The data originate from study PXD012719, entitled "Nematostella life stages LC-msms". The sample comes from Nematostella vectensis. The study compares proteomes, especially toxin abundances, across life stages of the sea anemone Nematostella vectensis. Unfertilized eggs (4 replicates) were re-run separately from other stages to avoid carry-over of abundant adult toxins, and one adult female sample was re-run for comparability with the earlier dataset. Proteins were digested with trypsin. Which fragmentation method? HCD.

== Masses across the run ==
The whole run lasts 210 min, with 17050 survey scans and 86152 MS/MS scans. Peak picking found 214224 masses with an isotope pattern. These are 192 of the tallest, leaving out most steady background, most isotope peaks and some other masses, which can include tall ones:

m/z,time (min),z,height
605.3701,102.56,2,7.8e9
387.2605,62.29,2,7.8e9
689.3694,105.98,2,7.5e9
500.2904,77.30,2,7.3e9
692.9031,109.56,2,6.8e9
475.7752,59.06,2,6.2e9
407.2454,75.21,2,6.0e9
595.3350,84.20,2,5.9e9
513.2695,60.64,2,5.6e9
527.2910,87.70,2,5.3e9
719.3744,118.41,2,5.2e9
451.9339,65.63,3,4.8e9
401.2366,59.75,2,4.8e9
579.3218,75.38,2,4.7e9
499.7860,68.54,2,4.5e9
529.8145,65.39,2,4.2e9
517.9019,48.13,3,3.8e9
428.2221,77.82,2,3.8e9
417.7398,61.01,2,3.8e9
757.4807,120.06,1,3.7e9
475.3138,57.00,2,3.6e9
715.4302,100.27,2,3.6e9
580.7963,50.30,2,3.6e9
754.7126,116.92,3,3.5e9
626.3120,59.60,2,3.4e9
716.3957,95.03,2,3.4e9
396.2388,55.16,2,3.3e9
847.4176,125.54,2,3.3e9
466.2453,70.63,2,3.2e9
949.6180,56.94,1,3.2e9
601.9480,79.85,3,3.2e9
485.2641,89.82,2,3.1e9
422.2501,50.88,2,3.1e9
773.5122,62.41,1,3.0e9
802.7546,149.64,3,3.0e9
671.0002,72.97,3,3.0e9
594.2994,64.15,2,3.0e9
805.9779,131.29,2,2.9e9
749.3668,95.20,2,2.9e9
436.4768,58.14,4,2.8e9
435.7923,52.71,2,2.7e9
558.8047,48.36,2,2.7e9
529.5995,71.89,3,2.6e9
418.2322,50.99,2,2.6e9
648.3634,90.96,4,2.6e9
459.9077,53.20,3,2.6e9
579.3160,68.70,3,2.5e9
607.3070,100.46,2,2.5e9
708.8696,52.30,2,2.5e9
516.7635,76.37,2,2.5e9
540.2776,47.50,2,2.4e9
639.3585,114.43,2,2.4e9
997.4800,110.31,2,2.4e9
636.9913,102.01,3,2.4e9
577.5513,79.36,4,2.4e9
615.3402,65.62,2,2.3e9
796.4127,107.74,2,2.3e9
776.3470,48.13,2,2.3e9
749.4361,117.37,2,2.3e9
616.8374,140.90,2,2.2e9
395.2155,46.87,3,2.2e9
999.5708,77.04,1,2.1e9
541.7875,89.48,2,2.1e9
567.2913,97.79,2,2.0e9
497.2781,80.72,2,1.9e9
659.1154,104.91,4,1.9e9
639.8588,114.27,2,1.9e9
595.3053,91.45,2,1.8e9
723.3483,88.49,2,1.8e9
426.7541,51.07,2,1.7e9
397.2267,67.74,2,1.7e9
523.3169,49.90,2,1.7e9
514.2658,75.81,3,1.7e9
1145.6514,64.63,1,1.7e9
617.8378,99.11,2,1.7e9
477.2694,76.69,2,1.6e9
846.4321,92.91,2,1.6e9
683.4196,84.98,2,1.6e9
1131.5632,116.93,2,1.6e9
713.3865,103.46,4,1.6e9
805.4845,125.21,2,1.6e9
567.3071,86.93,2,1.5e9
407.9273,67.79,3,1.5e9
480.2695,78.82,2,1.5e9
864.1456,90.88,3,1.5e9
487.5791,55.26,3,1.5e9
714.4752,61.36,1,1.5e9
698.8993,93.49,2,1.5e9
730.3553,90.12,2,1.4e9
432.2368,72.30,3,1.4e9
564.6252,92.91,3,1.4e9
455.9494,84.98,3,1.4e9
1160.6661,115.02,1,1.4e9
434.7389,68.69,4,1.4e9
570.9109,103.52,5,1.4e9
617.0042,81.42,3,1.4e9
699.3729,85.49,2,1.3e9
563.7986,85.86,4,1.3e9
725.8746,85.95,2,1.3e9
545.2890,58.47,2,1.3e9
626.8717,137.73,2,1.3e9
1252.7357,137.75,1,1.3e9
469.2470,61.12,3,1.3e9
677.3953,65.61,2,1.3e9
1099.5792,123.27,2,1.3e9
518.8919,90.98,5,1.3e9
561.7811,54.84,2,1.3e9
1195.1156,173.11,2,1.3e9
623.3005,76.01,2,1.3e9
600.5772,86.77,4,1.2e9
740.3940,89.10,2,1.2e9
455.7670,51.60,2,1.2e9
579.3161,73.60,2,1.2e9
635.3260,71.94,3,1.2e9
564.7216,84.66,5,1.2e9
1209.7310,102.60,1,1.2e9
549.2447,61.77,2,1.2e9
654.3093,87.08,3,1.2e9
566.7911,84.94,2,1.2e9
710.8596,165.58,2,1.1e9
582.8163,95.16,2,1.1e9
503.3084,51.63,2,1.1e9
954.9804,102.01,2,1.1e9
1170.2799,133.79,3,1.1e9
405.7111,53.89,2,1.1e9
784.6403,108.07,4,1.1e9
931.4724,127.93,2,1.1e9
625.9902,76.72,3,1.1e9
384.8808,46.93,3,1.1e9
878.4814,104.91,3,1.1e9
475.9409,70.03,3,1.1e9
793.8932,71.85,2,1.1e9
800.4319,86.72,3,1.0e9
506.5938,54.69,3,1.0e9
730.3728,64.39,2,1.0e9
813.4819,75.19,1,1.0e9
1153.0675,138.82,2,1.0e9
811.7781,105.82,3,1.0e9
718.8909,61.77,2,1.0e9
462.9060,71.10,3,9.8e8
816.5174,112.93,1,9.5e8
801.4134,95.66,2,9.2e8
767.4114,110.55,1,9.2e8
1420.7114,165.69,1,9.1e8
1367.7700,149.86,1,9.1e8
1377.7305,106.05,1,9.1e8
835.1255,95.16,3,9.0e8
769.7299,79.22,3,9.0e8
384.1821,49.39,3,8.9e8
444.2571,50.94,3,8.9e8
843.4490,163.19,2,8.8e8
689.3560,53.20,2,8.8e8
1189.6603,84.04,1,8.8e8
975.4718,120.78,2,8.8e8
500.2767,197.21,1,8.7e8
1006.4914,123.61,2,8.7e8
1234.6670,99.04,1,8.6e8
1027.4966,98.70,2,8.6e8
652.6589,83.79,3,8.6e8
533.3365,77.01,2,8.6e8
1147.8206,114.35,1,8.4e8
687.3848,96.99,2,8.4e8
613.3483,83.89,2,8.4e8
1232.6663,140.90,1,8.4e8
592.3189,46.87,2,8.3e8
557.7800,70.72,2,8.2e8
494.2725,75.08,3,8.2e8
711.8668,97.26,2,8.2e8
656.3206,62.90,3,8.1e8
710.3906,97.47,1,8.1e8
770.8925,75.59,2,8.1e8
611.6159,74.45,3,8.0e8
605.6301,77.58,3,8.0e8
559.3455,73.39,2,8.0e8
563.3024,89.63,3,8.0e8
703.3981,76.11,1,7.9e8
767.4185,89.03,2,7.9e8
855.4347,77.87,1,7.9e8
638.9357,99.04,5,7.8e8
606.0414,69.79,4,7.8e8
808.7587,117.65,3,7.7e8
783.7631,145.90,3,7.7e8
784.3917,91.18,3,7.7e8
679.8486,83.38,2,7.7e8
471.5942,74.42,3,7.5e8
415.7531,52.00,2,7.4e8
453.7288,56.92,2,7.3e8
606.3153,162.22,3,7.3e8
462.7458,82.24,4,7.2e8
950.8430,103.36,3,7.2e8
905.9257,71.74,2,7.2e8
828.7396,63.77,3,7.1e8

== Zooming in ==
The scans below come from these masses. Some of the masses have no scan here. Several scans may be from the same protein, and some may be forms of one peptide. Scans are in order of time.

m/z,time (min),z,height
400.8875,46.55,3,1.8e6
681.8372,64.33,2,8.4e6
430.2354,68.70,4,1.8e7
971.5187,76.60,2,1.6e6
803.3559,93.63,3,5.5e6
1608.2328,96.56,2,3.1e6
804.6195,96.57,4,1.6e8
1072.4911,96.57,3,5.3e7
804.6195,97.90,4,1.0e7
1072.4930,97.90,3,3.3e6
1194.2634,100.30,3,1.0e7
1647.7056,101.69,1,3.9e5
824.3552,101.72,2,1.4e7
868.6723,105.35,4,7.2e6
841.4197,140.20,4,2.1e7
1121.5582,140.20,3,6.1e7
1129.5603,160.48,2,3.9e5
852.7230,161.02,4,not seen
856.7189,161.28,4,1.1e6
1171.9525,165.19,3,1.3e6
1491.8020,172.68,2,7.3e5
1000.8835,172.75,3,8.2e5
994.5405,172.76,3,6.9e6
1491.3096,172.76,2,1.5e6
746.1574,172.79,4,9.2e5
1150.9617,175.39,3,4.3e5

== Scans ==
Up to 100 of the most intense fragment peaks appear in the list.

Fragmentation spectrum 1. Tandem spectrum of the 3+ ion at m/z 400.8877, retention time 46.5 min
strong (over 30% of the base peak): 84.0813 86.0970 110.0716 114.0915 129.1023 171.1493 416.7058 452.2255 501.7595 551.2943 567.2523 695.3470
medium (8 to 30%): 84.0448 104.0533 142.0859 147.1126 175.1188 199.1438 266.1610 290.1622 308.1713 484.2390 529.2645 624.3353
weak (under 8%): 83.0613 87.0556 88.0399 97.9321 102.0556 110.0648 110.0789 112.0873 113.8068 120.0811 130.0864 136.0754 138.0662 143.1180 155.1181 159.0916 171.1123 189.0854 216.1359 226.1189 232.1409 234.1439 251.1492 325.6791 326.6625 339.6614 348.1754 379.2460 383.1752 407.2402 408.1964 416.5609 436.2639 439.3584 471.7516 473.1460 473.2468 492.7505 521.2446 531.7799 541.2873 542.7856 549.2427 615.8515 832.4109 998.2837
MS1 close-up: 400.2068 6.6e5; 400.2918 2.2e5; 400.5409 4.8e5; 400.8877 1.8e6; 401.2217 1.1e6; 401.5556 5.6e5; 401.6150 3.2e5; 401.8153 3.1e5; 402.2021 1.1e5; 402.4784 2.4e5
Fragment assignments: 175.12 y1+ | 232.14 y2+ | 452.23 y4+ | 567.25 y5+ | 695.35 y6+ | 348.18 y6++ | 832.41 y7+ | 416.71 y7++ | 473.25 y8++ | 501.76 y9++ | 551.29 y10++ | 199.14 b2+ | 339.66 y6-NH3++ | 408.20 y7-NH3++ | 542.79 y10-NH3++ | 171.15 a2+ | 143.12 internal GL-CO | 171.11 internal GL | 251.15 internal LH | 266.16 internal HK | 308.17 internal GLH | 379.25 internal LHK | 407.24 internal VGLH | 436.26 internal GLHK | 84.08 immonium K-NH3 | 86.10 immonium L/I | 110.07 immonium H | 112.09 immonium R-NH3 | 136.08 immonium Y
Best candidate: VVGLHKN[Deamidated]GYGR - 99%
Protein: Uncharacterized protein (NEMVEDRAFT_v1g60452, A7T4G1)

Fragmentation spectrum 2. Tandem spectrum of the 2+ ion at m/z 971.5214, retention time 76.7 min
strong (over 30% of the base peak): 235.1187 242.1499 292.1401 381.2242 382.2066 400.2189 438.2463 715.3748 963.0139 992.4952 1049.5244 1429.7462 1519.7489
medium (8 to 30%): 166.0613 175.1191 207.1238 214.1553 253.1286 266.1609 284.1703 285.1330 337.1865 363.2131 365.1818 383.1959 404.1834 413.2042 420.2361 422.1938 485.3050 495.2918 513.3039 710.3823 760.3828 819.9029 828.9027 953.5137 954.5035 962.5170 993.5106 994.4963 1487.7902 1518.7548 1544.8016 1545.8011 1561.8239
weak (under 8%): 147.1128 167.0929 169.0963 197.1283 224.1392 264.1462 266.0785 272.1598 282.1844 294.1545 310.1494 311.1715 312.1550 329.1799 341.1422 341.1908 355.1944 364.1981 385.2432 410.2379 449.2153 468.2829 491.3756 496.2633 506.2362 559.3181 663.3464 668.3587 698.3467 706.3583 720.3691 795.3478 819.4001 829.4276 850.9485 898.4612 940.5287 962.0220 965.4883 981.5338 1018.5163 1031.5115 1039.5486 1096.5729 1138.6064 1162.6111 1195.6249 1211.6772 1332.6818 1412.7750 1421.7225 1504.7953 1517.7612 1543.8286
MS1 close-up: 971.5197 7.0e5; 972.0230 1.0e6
Fragment assignments: 147.11 y1+ | 284.17 y2+ | 381.22 y3+ | 710.38 y6+ | 1039.55 y9+ | 1138.61 y10+ | 1332.68 y11+ | 1429.75 y12+ | 715.37 y12++ | 850.95 y15++ | 242.15 b2+ | 329.18 b3+ | 400.22 b4+ | 513.30 b5+ | 1018.52 b9+ | 1561.82 b14+ | 898.46 b16++ | 266.16 y2-H2O+ | 363.21 y3-H2O+ | 364.20 y3-NH3+ | 706.36 y12-H2O++ | 224.14 b2-H2O+ | 311.17 b3-H2O+ | 312.16 b3-NH3+ | 382.21 b4-H2O+ | 383.20 b4-NH3+ | 495.29 b5-H2O+ | 1543.83 b14-H2O+ | 1544.80 b14-NH3+ | 214.16 a2+ | 485.31 a5+ | 962.52 precursor-H2O++ | 963.01 precursor-NH3++ | 207.12 internal PH-CO | 235.12 internal PH | 264.15 internal PH[Carbamidomethyl]-CO | 272.16 internal LSA | 292.14 internal PH[Carbamidomethyl] | 294.15 internal H[Carbamidomethyl]V | 385.24 internal LSAI | 506.24 internal PH[Carbamidomethyl]VD | 720.37 internal PH[Carbamidomethyl]VDTI | 1545.80 b14-NH3+ isotope
Best candidate: QLSAIPH[Carbamidomethyl]VDTITIDPHK - 75%
Protein: Uncharacterized protein (NEMVEDRAFT_v1g60452, A7T4G1), if the peptide is right

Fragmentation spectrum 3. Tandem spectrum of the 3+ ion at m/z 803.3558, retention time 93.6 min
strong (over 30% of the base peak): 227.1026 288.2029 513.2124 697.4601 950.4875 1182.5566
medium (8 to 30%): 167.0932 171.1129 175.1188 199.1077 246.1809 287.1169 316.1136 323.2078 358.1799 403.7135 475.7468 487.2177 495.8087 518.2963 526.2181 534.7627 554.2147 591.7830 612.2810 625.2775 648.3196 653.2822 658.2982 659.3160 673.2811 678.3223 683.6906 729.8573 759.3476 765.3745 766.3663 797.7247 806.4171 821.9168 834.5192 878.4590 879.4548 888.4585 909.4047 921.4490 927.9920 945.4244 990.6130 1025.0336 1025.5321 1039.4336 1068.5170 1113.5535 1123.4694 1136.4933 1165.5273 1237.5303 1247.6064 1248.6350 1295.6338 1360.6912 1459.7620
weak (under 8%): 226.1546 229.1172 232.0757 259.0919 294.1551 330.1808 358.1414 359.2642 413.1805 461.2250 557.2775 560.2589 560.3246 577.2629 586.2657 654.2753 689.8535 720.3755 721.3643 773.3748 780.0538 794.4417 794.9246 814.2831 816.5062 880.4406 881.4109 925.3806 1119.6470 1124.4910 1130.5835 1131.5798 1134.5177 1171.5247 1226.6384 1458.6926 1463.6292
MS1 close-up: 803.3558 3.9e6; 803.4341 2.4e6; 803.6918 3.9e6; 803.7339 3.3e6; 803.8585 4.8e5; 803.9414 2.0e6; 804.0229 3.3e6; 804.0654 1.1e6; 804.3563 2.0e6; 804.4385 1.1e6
Fragment assignments: 287.12 y2+ | 513.21 y4+ | 612.28 y5+ | 759.35 y6+ | 945.42 y7+ | 1171.52 y9+ | 586.27 y9++ | 199.11 b2+ | 765.37 b7+ | 1237.53 b12+ | 1463.63 b14+ | 577.26 y9-H2O++ | 171.11 a2+ | 323.21 internal PPK | 358.14 internal PEM | 413.18 internal PEW | 659.32 internal PEWFV
Best candidate: TPPKPEDDGGENPEWFVPEMH - 90%
Protein: Uncharacterized protein (NEMVEDRAFT_v1g60452, A7T4G1)

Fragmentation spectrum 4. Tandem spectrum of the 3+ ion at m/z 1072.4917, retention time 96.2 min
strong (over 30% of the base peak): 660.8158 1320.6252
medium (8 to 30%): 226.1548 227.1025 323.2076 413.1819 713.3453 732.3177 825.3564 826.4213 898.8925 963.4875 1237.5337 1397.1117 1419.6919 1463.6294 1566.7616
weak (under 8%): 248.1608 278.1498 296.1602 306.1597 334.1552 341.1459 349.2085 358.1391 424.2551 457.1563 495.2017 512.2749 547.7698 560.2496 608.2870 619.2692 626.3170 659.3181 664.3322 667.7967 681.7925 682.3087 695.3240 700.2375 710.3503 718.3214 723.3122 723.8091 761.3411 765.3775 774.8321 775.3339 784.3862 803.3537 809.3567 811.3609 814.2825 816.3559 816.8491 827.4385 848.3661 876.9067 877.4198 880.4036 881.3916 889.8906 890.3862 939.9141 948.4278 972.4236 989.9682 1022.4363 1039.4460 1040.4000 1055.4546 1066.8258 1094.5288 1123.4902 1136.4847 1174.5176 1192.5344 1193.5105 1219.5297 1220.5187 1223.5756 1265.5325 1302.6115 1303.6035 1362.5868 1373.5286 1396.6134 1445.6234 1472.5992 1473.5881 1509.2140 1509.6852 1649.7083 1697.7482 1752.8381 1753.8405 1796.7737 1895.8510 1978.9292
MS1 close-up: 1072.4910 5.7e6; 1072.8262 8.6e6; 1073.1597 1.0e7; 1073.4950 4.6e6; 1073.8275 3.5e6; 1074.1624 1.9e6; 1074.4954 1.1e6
Relative to scan 3, this peptide measures about 807.41 Da heavier. Shared peaks include scan 3's b7+, b12+ and b14+. Shifted by that mass: scan 3's y2+ to 1094.53 (y9+ here), y4+ to 1320.63 (y11+ here), y5+ to 1419.69 (y12+ here), y6+ to 1566.76 (y13+ here), y7+ to 1752.84 (y14+ here).
Fragment assignments: 248.16 y2+ | 349.21 y3+ | 512.27 y4+ | 626.32 y5+ | 713.35 y6+ | 963.49 y8+ | 1094.53 y9+ | 547.77 y9++ | 1223.58 y10+ | 1320.63 y11+ | 660.82 y11++ | 1419.69 y12+ | 710.35 y12++ | 1566.76 y13+ | 1752.84 y14+ | 1978.93 y16+ | 989.97 y16++ | 1396.61 y24++ | 296.16 b3+ | 424.26 b4+ | 765.38 b7+ | 880.40 b8+ | 1123.49 b11+ | 1237.53 b12+ | 619.27 b12++ | 667.80 b13++ | 1463.63 b14+ | 732.32 b14++ | 1649.71 b15+ | 825.36 b15++ | 1796.77 b16+ | 898.89 b16++ | 1895.85 b17+ | 948.43 b17++ | 1302.61 y11-H2O+ | 1303.60 y11-NH3+ | 278.15 b3-H2O+ | 1219.53 b12-H2O+ | 1445.62 b14-H2O+ | 723.31 b14-H2O++ | 723.81 b14-NH3++ | 816.36 b15-H2O++ | 816.85 b15-NH3++ | 889.89 b16-H2O++ | 890.39 b16-NH3++ | 939.91 b17-NH3++ | 1066.83 precursor-NH3+++ | 226.15 internal PK | 227.10 internal PE | 306.16 internal WF-CO | 323.21 internal PPK | 334.16 internal WF | 341.15 internal ENP | 413.18 internal PEW | 457.16 internal PEDD | 495.20 internal PEMH | 560.25 internal PEWF | 608.29 internal PEMHL | 659.32 internal PEWFV | 664.33 internal PPKPED | 682.31 internal PKPEDD | 1397.11 y24++ isotope | 1753.84 y14+ isotope
Best candidate: TPPKPEDDGGENPEWFVPEMHLSNYTTK - 99%
Protein: Uncharacterized protein (NEMVEDRAFT_v1g60452, A7T4G1)

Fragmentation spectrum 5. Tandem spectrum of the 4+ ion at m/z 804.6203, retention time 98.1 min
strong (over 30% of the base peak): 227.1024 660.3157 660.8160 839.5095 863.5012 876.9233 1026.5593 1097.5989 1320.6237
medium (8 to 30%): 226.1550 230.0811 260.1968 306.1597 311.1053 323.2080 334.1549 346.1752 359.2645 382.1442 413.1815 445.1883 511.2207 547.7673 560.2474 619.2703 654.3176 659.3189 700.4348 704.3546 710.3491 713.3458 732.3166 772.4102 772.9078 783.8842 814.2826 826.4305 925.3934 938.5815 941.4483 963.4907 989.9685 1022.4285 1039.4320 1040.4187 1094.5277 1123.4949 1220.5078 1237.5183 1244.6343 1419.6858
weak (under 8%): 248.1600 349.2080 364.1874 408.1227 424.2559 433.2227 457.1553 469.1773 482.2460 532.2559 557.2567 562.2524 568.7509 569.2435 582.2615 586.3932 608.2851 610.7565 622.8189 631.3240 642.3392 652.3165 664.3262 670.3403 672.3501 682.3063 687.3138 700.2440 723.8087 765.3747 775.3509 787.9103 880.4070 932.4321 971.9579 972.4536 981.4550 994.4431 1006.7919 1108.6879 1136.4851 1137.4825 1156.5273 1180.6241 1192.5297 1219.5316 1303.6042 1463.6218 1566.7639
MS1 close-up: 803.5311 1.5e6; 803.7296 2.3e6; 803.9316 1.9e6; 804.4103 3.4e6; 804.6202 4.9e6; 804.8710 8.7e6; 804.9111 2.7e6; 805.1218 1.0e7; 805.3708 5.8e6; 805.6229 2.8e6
The same neutral mass as scan 4, in a different charge state, but 2 min later. Recurring here: that scan's y9+, y9++, y11+, y11++, y12+, y12++, y13+ and y16++.
Fragment assignments: 248.16 y2+ | 349.21 y3+ | 713.35 y6+ | 826.43 y7+ | 963.49 y8+ | 482.25 y8++ | 1094.53 y9+ | 547.77 y9++ | 1320.62 y11+ | 660.82 y11++ | 1419.69 y12+ | 710.35 y12++ | 1566.76 y13+ | 783.88 y13++ | 876.92 y14++ | 941.45 y15++ | 989.97 y16++ | 660.32 y16+++ | 424.26 b4+ | 765.37 b7+ | 880.41 b8+ | 994.44 b10+ | 1123.49 b11+ | 562.25 b11++ | 1237.52 b12+ | 619.27 b12++ | 1463.62 b14+ | 732.32 b14++ | 1303.60 y11-NH3+ | 932.43 y15-H2O++ | 981.46 y16-NH3++ | 1219.53 b12-H2O+ | 1220.51 b12-NH3+ | 610.76 b12-NH3++ | 723.81 b14-NH3++ | 226.16 internal PK | 227.10 internal PE | 306.16 internal WF-CO | 323.21 internal PPK | 334.15 internal WF | 413.18 internal PEW | 433.22 internal WFV | 457.16 internal PEDD | 560.25 internal PEWF | 608.29 internal PEMHL | 659.32 internal PEWFV | 664.33 internal PPKPED | 682.31 internal PKPEDD
Best candidate: TPPKPEDDGGENPEWFVPEMHLSNYTTK - 99%
Protein: Uncharacterized protein (NEMVEDRAFT_v1g60452, A7T4G1)

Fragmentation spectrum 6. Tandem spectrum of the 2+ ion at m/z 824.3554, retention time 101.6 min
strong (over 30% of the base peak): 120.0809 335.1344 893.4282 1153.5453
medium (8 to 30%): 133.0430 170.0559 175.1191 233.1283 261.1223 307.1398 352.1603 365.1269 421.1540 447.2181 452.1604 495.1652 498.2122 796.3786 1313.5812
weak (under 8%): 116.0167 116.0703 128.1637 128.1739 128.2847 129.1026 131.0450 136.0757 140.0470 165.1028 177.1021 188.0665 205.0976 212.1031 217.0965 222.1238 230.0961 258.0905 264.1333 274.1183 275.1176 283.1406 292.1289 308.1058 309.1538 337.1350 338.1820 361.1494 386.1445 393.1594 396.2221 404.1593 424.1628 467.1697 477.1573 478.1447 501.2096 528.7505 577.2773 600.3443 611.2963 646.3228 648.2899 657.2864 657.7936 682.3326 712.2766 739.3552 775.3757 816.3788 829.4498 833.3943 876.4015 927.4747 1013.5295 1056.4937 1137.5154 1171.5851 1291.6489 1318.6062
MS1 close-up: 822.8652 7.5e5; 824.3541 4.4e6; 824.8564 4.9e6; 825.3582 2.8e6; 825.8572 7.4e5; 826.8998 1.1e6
Fragment assignments: 175.12 y1+ | 338.18 y2+ | 498.21 y3+ | 611.30 y4+ | 682.33 y5+ | 739.36 y6+ | 796.38 y7+ | 893.43 y8+ | 447.22 y8++ | 1056.49 y9+ | 528.75 y9++ | 1153.55 y10+ | 577.28 y10++ | 1313.58 y11+ | 657.29 y11++ | 131.05 b1+ | 188.07 b2+ | 335.13 b3+ | 495.17 b4+ | 876.40 y8-NH3+ | 170.06 b2-H2O+ | 477.16 b4-H2O+ | 307.14 a3+ | 467.17 a4+ | 177.10 internal GF-CO | 205.10 internal GF | 212.10 internal PGG | 230.10 internal C[Carbamidomethyl]P-CO | 233.13 internal PY-CO | 258.09 internal C[Carbamidomethyl]P | 261.12 internal PY | 283.14 internal PGGA | 308.11 internal FC[Carbamidomethyl] | 365.13 internal GFC[Carbamidomethyl] | 396.22 internal PGGAI | 421.15 internal C[Carbamidomethyl]PY | 120.08 immonium F | 133.04 immonium C(cam) | 136.08 immonium Y | 657.79 y11++ isotope
Best candidate: [Carbamyl]-SGFC[Carbamidomethyl]PYPGGAIC[Carbamidomethyl]YR - 85%
Protein: Uncharacterized protein (NEMVEDRAFT_v1g60452, A7T4G1)

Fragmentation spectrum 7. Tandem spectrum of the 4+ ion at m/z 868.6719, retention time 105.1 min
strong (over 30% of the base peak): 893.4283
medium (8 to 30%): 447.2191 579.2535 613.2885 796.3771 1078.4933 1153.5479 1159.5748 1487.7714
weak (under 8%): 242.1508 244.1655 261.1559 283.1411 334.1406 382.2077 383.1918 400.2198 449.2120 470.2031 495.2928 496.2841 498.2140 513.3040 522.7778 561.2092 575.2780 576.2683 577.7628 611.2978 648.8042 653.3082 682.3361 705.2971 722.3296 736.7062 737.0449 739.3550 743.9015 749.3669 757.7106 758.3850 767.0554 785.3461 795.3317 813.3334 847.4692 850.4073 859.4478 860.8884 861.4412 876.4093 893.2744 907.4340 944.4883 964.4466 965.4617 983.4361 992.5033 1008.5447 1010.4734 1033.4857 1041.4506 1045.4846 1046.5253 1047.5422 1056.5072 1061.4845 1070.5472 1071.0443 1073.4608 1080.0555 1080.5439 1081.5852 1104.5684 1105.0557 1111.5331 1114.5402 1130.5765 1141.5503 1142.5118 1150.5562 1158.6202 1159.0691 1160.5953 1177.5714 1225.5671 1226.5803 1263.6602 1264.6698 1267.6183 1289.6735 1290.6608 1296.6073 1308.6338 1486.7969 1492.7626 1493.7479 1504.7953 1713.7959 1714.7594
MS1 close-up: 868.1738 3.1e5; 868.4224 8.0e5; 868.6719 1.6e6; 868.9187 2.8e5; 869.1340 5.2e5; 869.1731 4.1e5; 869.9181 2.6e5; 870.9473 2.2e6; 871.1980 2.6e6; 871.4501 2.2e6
Fragment assignments: 498.21 y3+ | 611.30 y4+ | 682.34 y5+ | 739.36 y6+ | 796.38 y7+ | 893.43 y8+ | 447.22 y8++ | 1153.55 y10+ | 242.15 b2+ | 400.22 b4+ | 513.30 b5+ | 1504.80 b14+ | 1159.57 b21++ | 722.33 y6-NH3+ | 876.41 y8-NH3+ | 382.21 b4-H2O+ | 383.19 b4-NH3+ | 495.29 b5-H2O+ | 944.49 b9-NH3+ | 522.78 b10-H2O++ | 1158.62 b11-NH3+ | 1486.80 b14-H2O+ | 1487.77 b14-NH3+ | 743.90 b14-H2O++ | 861.44 b16-NH3++ | 283.14 internal PGGA | 449.21 internal PHVD
Best candidate: QLSAIPHVDTITIDPHKSGFC[Carbamidomethyl]PYPGGAIC[Carbamidomethyl]YR via the M+1 peak - 65%
Protein: Uncharacterized protein (NEMVEDRAFT_v1g60452, A7T4G1), if the peptide is right

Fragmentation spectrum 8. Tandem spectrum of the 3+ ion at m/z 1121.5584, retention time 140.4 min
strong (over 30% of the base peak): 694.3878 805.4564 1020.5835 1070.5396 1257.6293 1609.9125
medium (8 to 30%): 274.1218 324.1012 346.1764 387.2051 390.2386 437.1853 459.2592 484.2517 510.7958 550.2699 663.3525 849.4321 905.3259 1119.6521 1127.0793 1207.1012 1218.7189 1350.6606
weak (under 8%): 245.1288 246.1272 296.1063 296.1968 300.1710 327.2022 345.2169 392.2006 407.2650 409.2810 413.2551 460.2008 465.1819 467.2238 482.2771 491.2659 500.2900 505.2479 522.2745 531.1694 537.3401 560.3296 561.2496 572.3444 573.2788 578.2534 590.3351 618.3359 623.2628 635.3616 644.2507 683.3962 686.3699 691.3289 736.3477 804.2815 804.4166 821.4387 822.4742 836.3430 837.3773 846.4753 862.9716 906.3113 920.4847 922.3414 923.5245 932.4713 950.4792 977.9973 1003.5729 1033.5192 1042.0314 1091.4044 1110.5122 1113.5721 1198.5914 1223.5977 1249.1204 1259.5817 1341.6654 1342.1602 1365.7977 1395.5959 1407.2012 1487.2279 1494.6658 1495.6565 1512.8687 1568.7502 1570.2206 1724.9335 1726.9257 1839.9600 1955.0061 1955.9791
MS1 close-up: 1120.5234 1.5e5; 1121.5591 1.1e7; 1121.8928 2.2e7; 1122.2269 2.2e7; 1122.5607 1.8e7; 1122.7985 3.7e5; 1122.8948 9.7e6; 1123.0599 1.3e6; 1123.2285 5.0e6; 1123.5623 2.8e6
Fragment assignments: 484.25 y4+ | 694.39 y6+ | 923.52 y8+ | 1020.58 y9+ | 510.80 y9++ | 1119.65 y10+ | 560.33 y10++ | 1218.72 y11+ | 1365.80 y12+ | 683.40 y12++ | 1512.87 y13+ | 1609.91 y14+ | 805.46 y14++ | 1724.93 y15+ | 862.97 y15++ | 1839.96 y16+ | 920.48 y16++ | 1955.01 y17+ | 978.00 y17++ | 1042.03 y18++ | 1070.54 y19++ | 1127.08 y20++ | 1207.10 y21++ | 1257.63 y22++ | 1350.66 y23++ | 1407.20 y24++ | 1487.23 y25++ | 1568.75 y26++ | 390.24 b3+ | 550.27 b4+ | 663.35 b5+ | 849.43 b6+ | 950.48 b7+ | 1110.51 b8+ | 1223.60 b9+ | 467.22 y4-NH3+ | 1033.52 y18-NH3++ | 1198.59 y21-NH3++ | 1341.67 y23-H2O++ | 932.47 b7-H2O+ | 522.27 a4+ | 635.36 a5+ | 821.44 a6+ | 245.13 internal PF | 246.13 internal C[Carbamidomethyl]L-CO | 274.12 internal C[Carbamidomethyl]L | 296.11 internal YC[Carbamidomethyl]-CO | 296.20 internal VVP | 300.17 internal LW | 324.10 internal YC[Carbamidomethyl] | 327.20 internal PTK | 437.19 internal LYC[Carbamidomethyl] | 460.20 internal C[Carbamidomethyl]LW | 491.27 internal PFFV | 537.34 internal PTKPL | 561.25 internal C[Carbamidomethyl]LWT | 590.34 internal PFFVV | 623.26 internal YC[Carbamidomethyl]LW | 1342.16 y23-H2O++ isotope
Best candidate: LLYC[Carbamidomethyl]LWTC[Carbamidomethyl]LGQDDDPFFVVPTKPLPPDR - 99%
Protein: Uncharacterized protein (NEMVEDRAFT_v1g60452, A7T4G1)

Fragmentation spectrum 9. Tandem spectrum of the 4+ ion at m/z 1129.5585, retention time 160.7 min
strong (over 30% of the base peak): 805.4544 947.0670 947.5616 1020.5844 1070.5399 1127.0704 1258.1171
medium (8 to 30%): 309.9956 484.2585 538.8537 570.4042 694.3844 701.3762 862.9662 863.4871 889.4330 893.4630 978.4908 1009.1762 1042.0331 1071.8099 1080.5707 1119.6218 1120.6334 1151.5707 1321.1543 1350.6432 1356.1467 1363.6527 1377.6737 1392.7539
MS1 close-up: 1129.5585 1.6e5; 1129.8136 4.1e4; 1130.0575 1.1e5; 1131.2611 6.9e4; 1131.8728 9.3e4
Fragment assignments: 484.26 y4+ | 694.38 y6+ | 1020.58 y9+ | 805.45 y14++ | 862.97 y15++ | 1042.03 y18++ | 1070.54 y19++ | 1127.07 y20++ | 1350.64 y23++ | 1151.57 b10+
Best candidate: ILAEC[Carbamidomethyl]TFTSKLLYC[Carbamidomethyl]LWTC[Carbamidomethyl]LGQDDDPFFVVPTKPLPPDR via the M+2 peak - 90%
Protein: Uncharacterized protein (NEMVEDRAFT_v1g60452, A7T4G1)

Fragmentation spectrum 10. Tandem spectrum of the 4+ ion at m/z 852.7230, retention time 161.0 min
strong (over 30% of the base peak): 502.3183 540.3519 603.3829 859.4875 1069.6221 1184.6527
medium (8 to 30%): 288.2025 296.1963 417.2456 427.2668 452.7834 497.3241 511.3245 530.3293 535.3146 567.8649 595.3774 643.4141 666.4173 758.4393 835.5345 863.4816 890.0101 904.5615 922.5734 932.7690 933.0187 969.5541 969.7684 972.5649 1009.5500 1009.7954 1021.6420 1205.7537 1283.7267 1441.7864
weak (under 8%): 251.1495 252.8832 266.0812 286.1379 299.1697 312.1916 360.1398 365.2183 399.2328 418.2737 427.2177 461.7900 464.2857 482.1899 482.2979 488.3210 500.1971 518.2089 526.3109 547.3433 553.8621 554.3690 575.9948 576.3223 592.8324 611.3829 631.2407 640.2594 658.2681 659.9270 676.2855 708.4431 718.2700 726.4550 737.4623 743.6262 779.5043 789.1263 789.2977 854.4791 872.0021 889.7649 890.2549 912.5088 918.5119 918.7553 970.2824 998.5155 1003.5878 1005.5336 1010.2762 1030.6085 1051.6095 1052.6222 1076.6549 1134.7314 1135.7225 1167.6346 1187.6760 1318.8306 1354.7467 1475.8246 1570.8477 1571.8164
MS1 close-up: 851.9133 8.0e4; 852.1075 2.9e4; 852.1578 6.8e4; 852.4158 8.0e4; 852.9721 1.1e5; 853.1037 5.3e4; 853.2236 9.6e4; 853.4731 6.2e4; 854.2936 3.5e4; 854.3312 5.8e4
Fragment assignments: 288.20 y2+ | 417.25 y3+ | 530.33 y4+ | 643.41 y5+ | 758.44 y6+ | 859.49 y7+ | 972.56 y8+ | 1069.62 y9+ | 535.31 y9++ | 1184.65 y10+ | 592.83 y10++ | 1283.73 y11+ | 1354.75 y12+ | 1441.79 y13+ | 1570.85 y14+ | 299.17 b3+ | 427.27 b4+ | 540.35 b5+ | 835.53 b8+ | 418.27 b8++ | 922.57 b9+ | 461.79 b9++ | 1021.64 b10+ | 511.32 b10++ | 1134.73 b11+ | 567.86 b11++ | 1205.75 b12+ | 603.38 b12++ | 1318.83 b13+ | 659.93 b13++ | 399.23 y3-H2O+ | 1051.61 y9-H2O+ | 526.31 y9-H2O++ | 1167.63 y10-NH3+ | 904.56 b9-H2O+ | 452.78 b9-H2O++ | 502.32 b10-H2O++ | 286.14 internal AVD | 296.20 internal PVV | 312.19 internal PLT | 360.14 internal TEE | 427.22 internal DPLT | 482.30 internal PVVSV | 595.38 internal PVVSVI | 1052.62 y9-H2O+ isotope
Best candidate: LANKIPVVSVIAIMGTTEESAVDPLTDILELR - 99%
Protein: Uncharacterized protein (NEMVEDRAFT_v1g60452, A7T4G1)

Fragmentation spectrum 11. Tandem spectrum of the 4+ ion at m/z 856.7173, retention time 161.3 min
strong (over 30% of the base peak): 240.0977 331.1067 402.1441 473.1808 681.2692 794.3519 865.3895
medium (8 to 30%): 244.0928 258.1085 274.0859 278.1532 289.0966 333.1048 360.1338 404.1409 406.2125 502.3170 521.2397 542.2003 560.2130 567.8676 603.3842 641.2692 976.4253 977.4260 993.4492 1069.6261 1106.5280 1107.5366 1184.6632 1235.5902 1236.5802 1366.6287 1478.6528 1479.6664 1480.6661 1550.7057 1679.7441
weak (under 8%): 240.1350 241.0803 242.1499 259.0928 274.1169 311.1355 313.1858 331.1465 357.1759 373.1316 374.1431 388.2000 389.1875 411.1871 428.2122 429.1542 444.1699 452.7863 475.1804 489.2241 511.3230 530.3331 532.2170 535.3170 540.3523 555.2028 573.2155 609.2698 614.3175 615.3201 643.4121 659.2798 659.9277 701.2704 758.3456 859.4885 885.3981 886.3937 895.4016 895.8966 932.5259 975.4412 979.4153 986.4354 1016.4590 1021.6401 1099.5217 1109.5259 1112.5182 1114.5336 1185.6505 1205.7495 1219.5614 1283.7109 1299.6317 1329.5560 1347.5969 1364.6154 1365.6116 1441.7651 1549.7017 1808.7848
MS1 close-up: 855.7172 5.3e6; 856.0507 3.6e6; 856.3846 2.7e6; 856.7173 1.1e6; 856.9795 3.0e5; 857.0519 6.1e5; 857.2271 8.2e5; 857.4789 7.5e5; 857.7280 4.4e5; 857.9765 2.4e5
Relative to scan 10, this peptide measures about 15.98 Da heavier. The peaks in common include that scan's y4+, y5+, y7+, y9+, y9++, y10+, y11+ and y13+.
Fragment assignments: 530.33 y4+ | 643.41 y5+ | 859.49 y7+ | 1069.63 y9+ | 535.32 y9++ | 1184.66 y10+ | 1283.71 y11+ | 1441.77 y13+ | 540.35 b5+ | 1021.64 b10+ | 511.32 b10++ | 567.87 b11++ | 1205.75 b12+ | 603.38 b12++ | 659.93 b13++ | 452.79 b9-H2O++ | 502.32 b10-H2O++
Best candidate: LANKIPVVSVIAIM[Oxidation]GTTEESAVDPLTDILELR - 90%
Protein: Uncharacterized protein (NEMVEDRAFT_v1g60452, A7T4G1)

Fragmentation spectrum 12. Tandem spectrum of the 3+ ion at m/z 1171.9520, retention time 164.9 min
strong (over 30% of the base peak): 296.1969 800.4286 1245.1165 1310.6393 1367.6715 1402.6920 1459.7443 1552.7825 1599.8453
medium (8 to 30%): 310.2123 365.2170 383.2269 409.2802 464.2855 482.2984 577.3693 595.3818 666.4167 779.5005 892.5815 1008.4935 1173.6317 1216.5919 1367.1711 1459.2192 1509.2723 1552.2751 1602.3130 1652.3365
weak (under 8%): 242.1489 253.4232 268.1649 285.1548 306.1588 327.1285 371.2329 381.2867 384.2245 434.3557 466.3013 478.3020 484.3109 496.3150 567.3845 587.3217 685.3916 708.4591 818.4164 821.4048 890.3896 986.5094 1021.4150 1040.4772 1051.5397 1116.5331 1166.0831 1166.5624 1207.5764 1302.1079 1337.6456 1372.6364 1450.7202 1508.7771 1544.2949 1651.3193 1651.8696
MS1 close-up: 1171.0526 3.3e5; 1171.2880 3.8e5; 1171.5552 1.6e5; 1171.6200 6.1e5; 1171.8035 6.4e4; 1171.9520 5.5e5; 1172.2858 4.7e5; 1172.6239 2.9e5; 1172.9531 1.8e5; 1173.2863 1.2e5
Fragment assignments: 306.16 y2+ | 818.42 y6+ | 1173.63 y9+ | 587.32 y9++ | 1599.85 y13+ | 800.43 y13++ | 986.51 y17++ | 1166.08 y20++ | 1216.59 y21++ | 1245.12 y22++ | 1310.64 y23++ | 1367.17 y24++ | 1402.69 y25++ | 1459.22 y26++ | 1508.78 y27++ | 1552.28 y28++ | 310.21 b3+ | 409.28 b4+ | 496.32 b5+ | 595.38 b6+ | 708.46 b7+ | 779.50 b8+ | 892.58 b9+ | 1207.58 y21-H2O++ | 1302.11 y23-NH3++ | 1450.72 y26-NH3++ | 478.30 b5-H2O+ | 577.37 b6-H2O+ | 381.29 a4+ | 567.38 a6+ | 296.20 internal PVV | 383.23 internal PVVS | 482.30 internal PVVSV | 1367.67 y24++ isotope | 1509.27 y27++ isotope | 1552.78 y28++ isotope
Best candidate: IPVVSVIAIMGTTEESAVDPLTDILELRNEMR via the M+2 peak - 90%
Protein: Uncharacterized protein (NEMVEDRAFT_v1g60452, A7T4G1)

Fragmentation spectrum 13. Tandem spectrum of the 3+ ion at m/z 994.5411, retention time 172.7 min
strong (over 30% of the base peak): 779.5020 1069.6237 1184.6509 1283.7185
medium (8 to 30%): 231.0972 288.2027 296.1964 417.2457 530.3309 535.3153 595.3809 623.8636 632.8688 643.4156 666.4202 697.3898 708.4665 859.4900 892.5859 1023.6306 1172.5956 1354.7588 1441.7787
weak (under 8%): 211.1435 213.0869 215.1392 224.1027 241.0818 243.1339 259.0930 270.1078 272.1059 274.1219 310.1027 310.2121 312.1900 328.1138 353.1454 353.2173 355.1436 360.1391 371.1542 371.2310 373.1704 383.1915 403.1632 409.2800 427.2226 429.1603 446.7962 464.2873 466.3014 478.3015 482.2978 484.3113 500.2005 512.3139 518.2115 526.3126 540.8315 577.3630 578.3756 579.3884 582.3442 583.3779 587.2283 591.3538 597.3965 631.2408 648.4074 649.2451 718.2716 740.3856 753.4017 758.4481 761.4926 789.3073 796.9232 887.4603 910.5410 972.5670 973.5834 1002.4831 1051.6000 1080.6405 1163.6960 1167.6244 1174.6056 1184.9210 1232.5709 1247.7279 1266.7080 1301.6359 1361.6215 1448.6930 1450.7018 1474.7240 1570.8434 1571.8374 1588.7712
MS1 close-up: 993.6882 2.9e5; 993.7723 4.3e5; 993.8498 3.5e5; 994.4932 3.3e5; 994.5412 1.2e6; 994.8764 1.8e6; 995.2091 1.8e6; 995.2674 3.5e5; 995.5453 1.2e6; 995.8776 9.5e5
Relative to scan 10, this peptide measures about 426.26 Da lighter. Shared peaks include that scan's y8+, y9+, y9++, y10+, y11+, y12+, y13+ and y14+. Shifted by that mass: that scan's b8+ to 409.28 (b4+ here), b10+ to 595.38 (b6+ here), b11+ to 708.47 (b7+ here), b12+ to 779.50 (b8+ here), b13+ to 892.59 (b9+ here).
Fragment assignments: 288.20 y2+ | 417.25 y3+ | 530.33 y4+ | 643.42 y5+ | 758.45 y6+ | 859.49 y7+ | 972.57 y8+ | 1069.62 y9+ | 535.32 y9++ | 1184.65 y10+ | 1283.72 y11+ | 1354.76 y12+ | 1441.78 y13+ | 1570.84 y14+ | 211.14 b2+ | 310.21 b3+ | 409.28 b4+ | 595.38 b6+ | 708.47 b7+ | 779.50 b8+ | 892.59 b9+ | 1023.63 b10+ | 1080.64 b11+ | 512.31 y4-H2O+ | 526.31 y9-H2O++ | 1167.62 y10-NH3+ | 478.30 b5-H2O+ | 761.49 b8-H2O+ | 1163.70 b12-H2O+ | 213.09 internal DP | 215.14 internal LT | 231.10 internal TE | 241.08 internal EE-H2O | 243.13 internal LE | 259.09 internal EE | 296.20 internal PVV | 312.19 internal PLT | 360.14 internal TEE | 371.23 internal SVIA | 373.17 internal SAVD | 383.19 internal AVDP | 482.30 internal PVVSV | 1571.84 y14+ isotope
Best candidate: IPVVSVIAIMGTTEESAVDPLTDILELR - 99%
Protein: Uncharacterized protein (NEMVEDRAFT_v1g60452, A7T4G1)

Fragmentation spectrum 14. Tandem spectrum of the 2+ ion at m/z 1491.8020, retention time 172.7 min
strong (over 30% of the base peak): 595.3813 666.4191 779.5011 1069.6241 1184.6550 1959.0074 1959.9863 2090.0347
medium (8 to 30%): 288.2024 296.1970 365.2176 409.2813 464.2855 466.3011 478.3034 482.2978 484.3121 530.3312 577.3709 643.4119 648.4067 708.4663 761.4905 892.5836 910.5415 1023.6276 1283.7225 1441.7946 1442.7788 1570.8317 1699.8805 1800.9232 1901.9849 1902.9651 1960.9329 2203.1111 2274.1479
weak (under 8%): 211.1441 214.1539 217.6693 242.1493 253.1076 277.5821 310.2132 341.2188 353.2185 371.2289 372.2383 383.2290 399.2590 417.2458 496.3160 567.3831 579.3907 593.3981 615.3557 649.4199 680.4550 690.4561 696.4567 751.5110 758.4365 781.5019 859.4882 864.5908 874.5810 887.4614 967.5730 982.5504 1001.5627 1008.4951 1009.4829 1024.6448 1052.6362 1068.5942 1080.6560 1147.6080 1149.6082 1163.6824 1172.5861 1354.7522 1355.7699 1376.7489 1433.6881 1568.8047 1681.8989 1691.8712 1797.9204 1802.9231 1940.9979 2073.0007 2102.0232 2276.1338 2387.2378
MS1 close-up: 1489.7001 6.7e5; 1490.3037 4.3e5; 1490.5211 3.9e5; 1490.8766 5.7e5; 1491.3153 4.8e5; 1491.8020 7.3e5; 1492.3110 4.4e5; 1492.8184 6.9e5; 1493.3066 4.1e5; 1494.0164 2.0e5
Fragment assignments: 288.20 y2+ | 417.25 y3+ | 530.33 y4+ | 643.41 y5+ | 758.44 y6+ | 859.49 y7+ | 1069.62 y9+ | 1184.66 y10+ | 1283.72 y11+ | 1354.75 y12+ | 1441.79 y13+ | 1570.83 y14+ | 1699.88 y15+ | 1800.92 y16+ | 1901.98 y17+ | 1959.01 y18+ | 2090.03 y19+ | 2203.11 y20+ | 2274.15 y21+ | 2387.24 y22+ | 211.14 b2+ | 310.21 b3+ | 409.28 b4+ | 496.32 b5+ | 595.38 b6+ | 708.47 b7+ | 779.50 b8+ | 892.58 b9+ | 1023.63 b10+ | 1080.66 b11+ | 1941.00 y18-H2O+ | 2073.00 y19-NH3+ | 478.30 b5-H2O+ | 577.37 b6-H2O+ | 690.46 b7-H2O+ | 761.49 b8-H2O+ | 874.58 b9-H2O+ | 1163.68 b12-H2O+ | 567.38 a6+ | 751.51 a8+ | 864.59 a9+ | 296.20 internal PVV | 371.23 internal SVIA | 383.23 internal PVVS | 399.26 internal VSVI | 482.30 internal PVVSV
Best candidate: IPVVSVIAIMGTTEESAVDPLTDILELR via the M+1 peak - 99%
Protein: Uncharacterized protein (NEMVEDRAFT_v1g60452, A7T4G1)

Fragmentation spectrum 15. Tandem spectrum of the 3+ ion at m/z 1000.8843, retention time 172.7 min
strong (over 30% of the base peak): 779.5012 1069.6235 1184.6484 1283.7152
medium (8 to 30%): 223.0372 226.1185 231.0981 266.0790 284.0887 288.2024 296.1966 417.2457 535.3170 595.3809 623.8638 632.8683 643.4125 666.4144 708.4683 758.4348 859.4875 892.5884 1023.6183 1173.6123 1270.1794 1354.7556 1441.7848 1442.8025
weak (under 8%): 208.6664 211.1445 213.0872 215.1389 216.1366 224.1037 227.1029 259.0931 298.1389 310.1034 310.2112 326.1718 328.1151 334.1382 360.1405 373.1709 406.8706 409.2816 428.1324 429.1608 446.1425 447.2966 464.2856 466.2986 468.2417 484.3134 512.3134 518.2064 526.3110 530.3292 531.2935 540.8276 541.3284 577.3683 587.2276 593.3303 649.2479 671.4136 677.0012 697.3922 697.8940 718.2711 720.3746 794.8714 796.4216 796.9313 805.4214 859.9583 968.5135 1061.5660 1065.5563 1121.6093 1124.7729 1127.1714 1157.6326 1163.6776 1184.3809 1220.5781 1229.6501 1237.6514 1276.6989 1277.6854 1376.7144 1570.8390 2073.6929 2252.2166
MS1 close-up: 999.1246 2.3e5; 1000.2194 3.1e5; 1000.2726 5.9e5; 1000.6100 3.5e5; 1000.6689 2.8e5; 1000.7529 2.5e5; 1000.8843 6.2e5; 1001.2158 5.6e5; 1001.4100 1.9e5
Fragment assignments: 288.20 y2+ | 417.25 y3+ | 530.33 y4+ | 643.41 y5+ | 758.43 y6+ | 859.49 y7+ | 1069.62 y9+ | 535.32 y9++ | 1184.65 y10+ | 1283.72 y11+ | 1354.76 y12+ | 1441.78 y13+ | 1570.84 y14+ | 211.14 b2+ | 310.21 b3+ | 409.28 b4+ | 595.38 b6+ | 708.47 b7+ | 779.50 b8+ | 892.59 b9+ | 512.31 y4-H2O+ | 526.31 y9-H2O++ | 577.37 b6-H2O+ | 213.09 internal DP | 215.14 internal LT | 231.10 internal TE | 259.09 internal EE | 296.20 internal PVV | 326.17 internal DPL | 360.14 internal TEE | 373.17 internal SAVD
Best candidate: IPVVSVIAIM[Oxidation]GTTEESAVDPLTDILELR via the M+3 peak - 90%
Protein: Uncharacterized protein (NEMVEDRAFT_v1g60452, A7T4G1)

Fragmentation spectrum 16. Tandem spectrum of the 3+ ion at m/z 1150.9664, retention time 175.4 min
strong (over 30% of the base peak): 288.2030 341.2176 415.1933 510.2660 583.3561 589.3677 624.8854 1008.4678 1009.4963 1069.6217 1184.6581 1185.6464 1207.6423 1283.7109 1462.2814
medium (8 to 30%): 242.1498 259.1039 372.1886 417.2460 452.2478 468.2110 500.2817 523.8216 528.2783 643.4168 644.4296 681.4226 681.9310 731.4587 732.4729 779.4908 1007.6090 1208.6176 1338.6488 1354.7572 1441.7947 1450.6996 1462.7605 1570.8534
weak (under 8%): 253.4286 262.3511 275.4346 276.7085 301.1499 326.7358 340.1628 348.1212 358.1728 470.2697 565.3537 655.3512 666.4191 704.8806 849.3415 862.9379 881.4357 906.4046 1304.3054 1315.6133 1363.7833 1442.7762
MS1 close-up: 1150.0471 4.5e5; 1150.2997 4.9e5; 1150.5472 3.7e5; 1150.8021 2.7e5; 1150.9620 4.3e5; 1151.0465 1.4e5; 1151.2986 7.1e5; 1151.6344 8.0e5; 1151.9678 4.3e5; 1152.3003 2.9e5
Fragment assignments: 288.20 y2+ | 417.25 y3+ | 643.42 y5+ | 1069.62 y9+ | 1184.66 y10+ | 1283.71 y11+ | 1354.76 y12+ | 1441.79 y13+ | 1570.85 y14+ | 470.27 b4+ | 583.36 b5+ | 779.49 b7+ | 589.37 b11++ | 624.89 b12++ | 681.42 b13++ | 565.35 b5-H2O+ | 523.82 b10-H2O++
Best candidate: [Carbamyl]-LANKIPVVSVIAIMGTTEESAVDPLTDILELR - 35%
Protein: Uncharacterized protein (NEMVEDRAFT_v1g60452, A7T4G1), if the peptide is right

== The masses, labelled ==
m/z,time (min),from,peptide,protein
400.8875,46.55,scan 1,VVGLHKN[Deamidated]GYGR,Uncharacterized protein (A7T4G1)
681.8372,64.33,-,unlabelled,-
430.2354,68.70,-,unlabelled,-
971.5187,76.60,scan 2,QLSAIPH[Carbamidomethyl]VDTITIDPHK (uncertain),"Uncharacterized protein (A7T4G1), if the peptide is right"
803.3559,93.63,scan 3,TPPKPEDDGGENPEWFVPEMH,Uncharacterized protein (A7T4G1)
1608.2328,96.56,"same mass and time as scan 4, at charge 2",TPPKPEDDGGENPEWFVPEMHLSNYTTK,Uncharacterized protein (A7T4G1)
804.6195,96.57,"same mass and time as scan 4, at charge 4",TPPKPEDDGGENPEWFVPEMHLSNYTTK,Uncharacterized protein (A7T4G1)
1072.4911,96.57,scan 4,TPPKPEDDGGENPEWFVPEMHLSNYTTK,Uncharacterized protein (A7T4G1)
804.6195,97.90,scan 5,TPPKPEDDGGENPEWFVPEMHLSNYTTK,Uncharacterized protein (A7T4G1)
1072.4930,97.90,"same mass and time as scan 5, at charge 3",TPPKPEDDGGENPEWFVPEMHLSNYTTK,Uncharacterized protein (A7T4G1)
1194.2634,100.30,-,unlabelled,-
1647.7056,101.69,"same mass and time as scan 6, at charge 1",[Carbamyl]-SGFC[Carbamidomethyl]PYPGGAIC[Carbamidomethyl]YR,Uncharacterized protein (A7T4G1)
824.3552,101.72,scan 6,[Carbamyl]-SGFC[Carbamidomethyl]PYPGGAIC[Carbamidomethyl]YR,Uncharacterized protein (A7T4G1)
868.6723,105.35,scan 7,QLSAIPHVDTITIDPHKSGFC[Carbamidomethyl]PYPGGAIC[Carbamidomethyl]YR via the M+1 peak (uncertain),"Uncharacterized protein (A7T4G1), if the peptide is right"
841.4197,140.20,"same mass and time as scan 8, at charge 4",LLYC[Carbamidomethyl]LWTC[Carbamidomethyl]LGQDDDPFFVVPTKPLPPDR,Uncharacterized protein (A7T4G1)
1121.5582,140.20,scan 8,LLYC[Carbamidomethyl]LWTC[Carbamidomethyl]LGQDDDPFFVVPTKPLPPDR,Uncharacterized protein (A7T4G1)
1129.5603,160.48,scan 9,ILAEC[Carbamidomethyl]TFTSKLLYC[Carbamidomethyl]LWTC[Carbamidomethyl]LGQDDDPFFVVPTKPLPPDR via the M+2 peak,Uncharacterized protein (A7T4G1)
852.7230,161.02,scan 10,LANKIPVVSVIAIMGTTEESAVDPLTDILELR,Uncharacterized protein (A7T4G1)
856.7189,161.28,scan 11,LANKIPVVSVIAIM[Oxidation]GTTEESAVDPLTDILELR,Uncharacterized protein (A7T4G1)
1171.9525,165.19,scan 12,IPVVSVIAIMGTTEESAVDPLTDILELRNEMR via the M+2 peak,Uncharacterized protein (A7T4G1)
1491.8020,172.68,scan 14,IPVVSVIAIMGTTEESAVDPLTDILELR via the M+1 peak,Uncharacterized protein (A7T4G1)
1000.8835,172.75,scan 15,IPVVSVIAIM[Oxidation]GTTEESAVDPLTDILELR via the M+3 peak,Uncharacterized protein (A7T4G1)
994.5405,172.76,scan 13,IPVVSVIAIMGTTEESAVDPLTDILELR,Uncharacterized protein (A7T4G1)
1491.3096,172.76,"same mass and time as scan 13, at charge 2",IPVVSVIAIMGTTEESAVDPLTDILELR,Uncharacterized protein (A7T4G1)
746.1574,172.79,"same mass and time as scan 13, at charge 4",IPVVSVIAIMGTTEESAVDPLTDILELR,Uncharacterized protein (A7T4G1)
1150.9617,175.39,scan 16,[Carbamyl]-LANKIPVVSVIAIMGTTEESAVDPLTDILELR (only a guess),"Uncharacterized protein (A7T4G1), if the peptide is right"

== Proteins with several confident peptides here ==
- Scans 1, 3, 4, 5, 6, 8, 9, 10, 11, 12, 13, 14 and 15: 9 peptides of Uncharacterized protein (NEMVEDRAFT_v1g60452, A7T4G1). These scans cover residues 326-361, 385-412, 430-443 and 489-537 of its 592 residues. Scans 2, 7 and 16 may belong here too.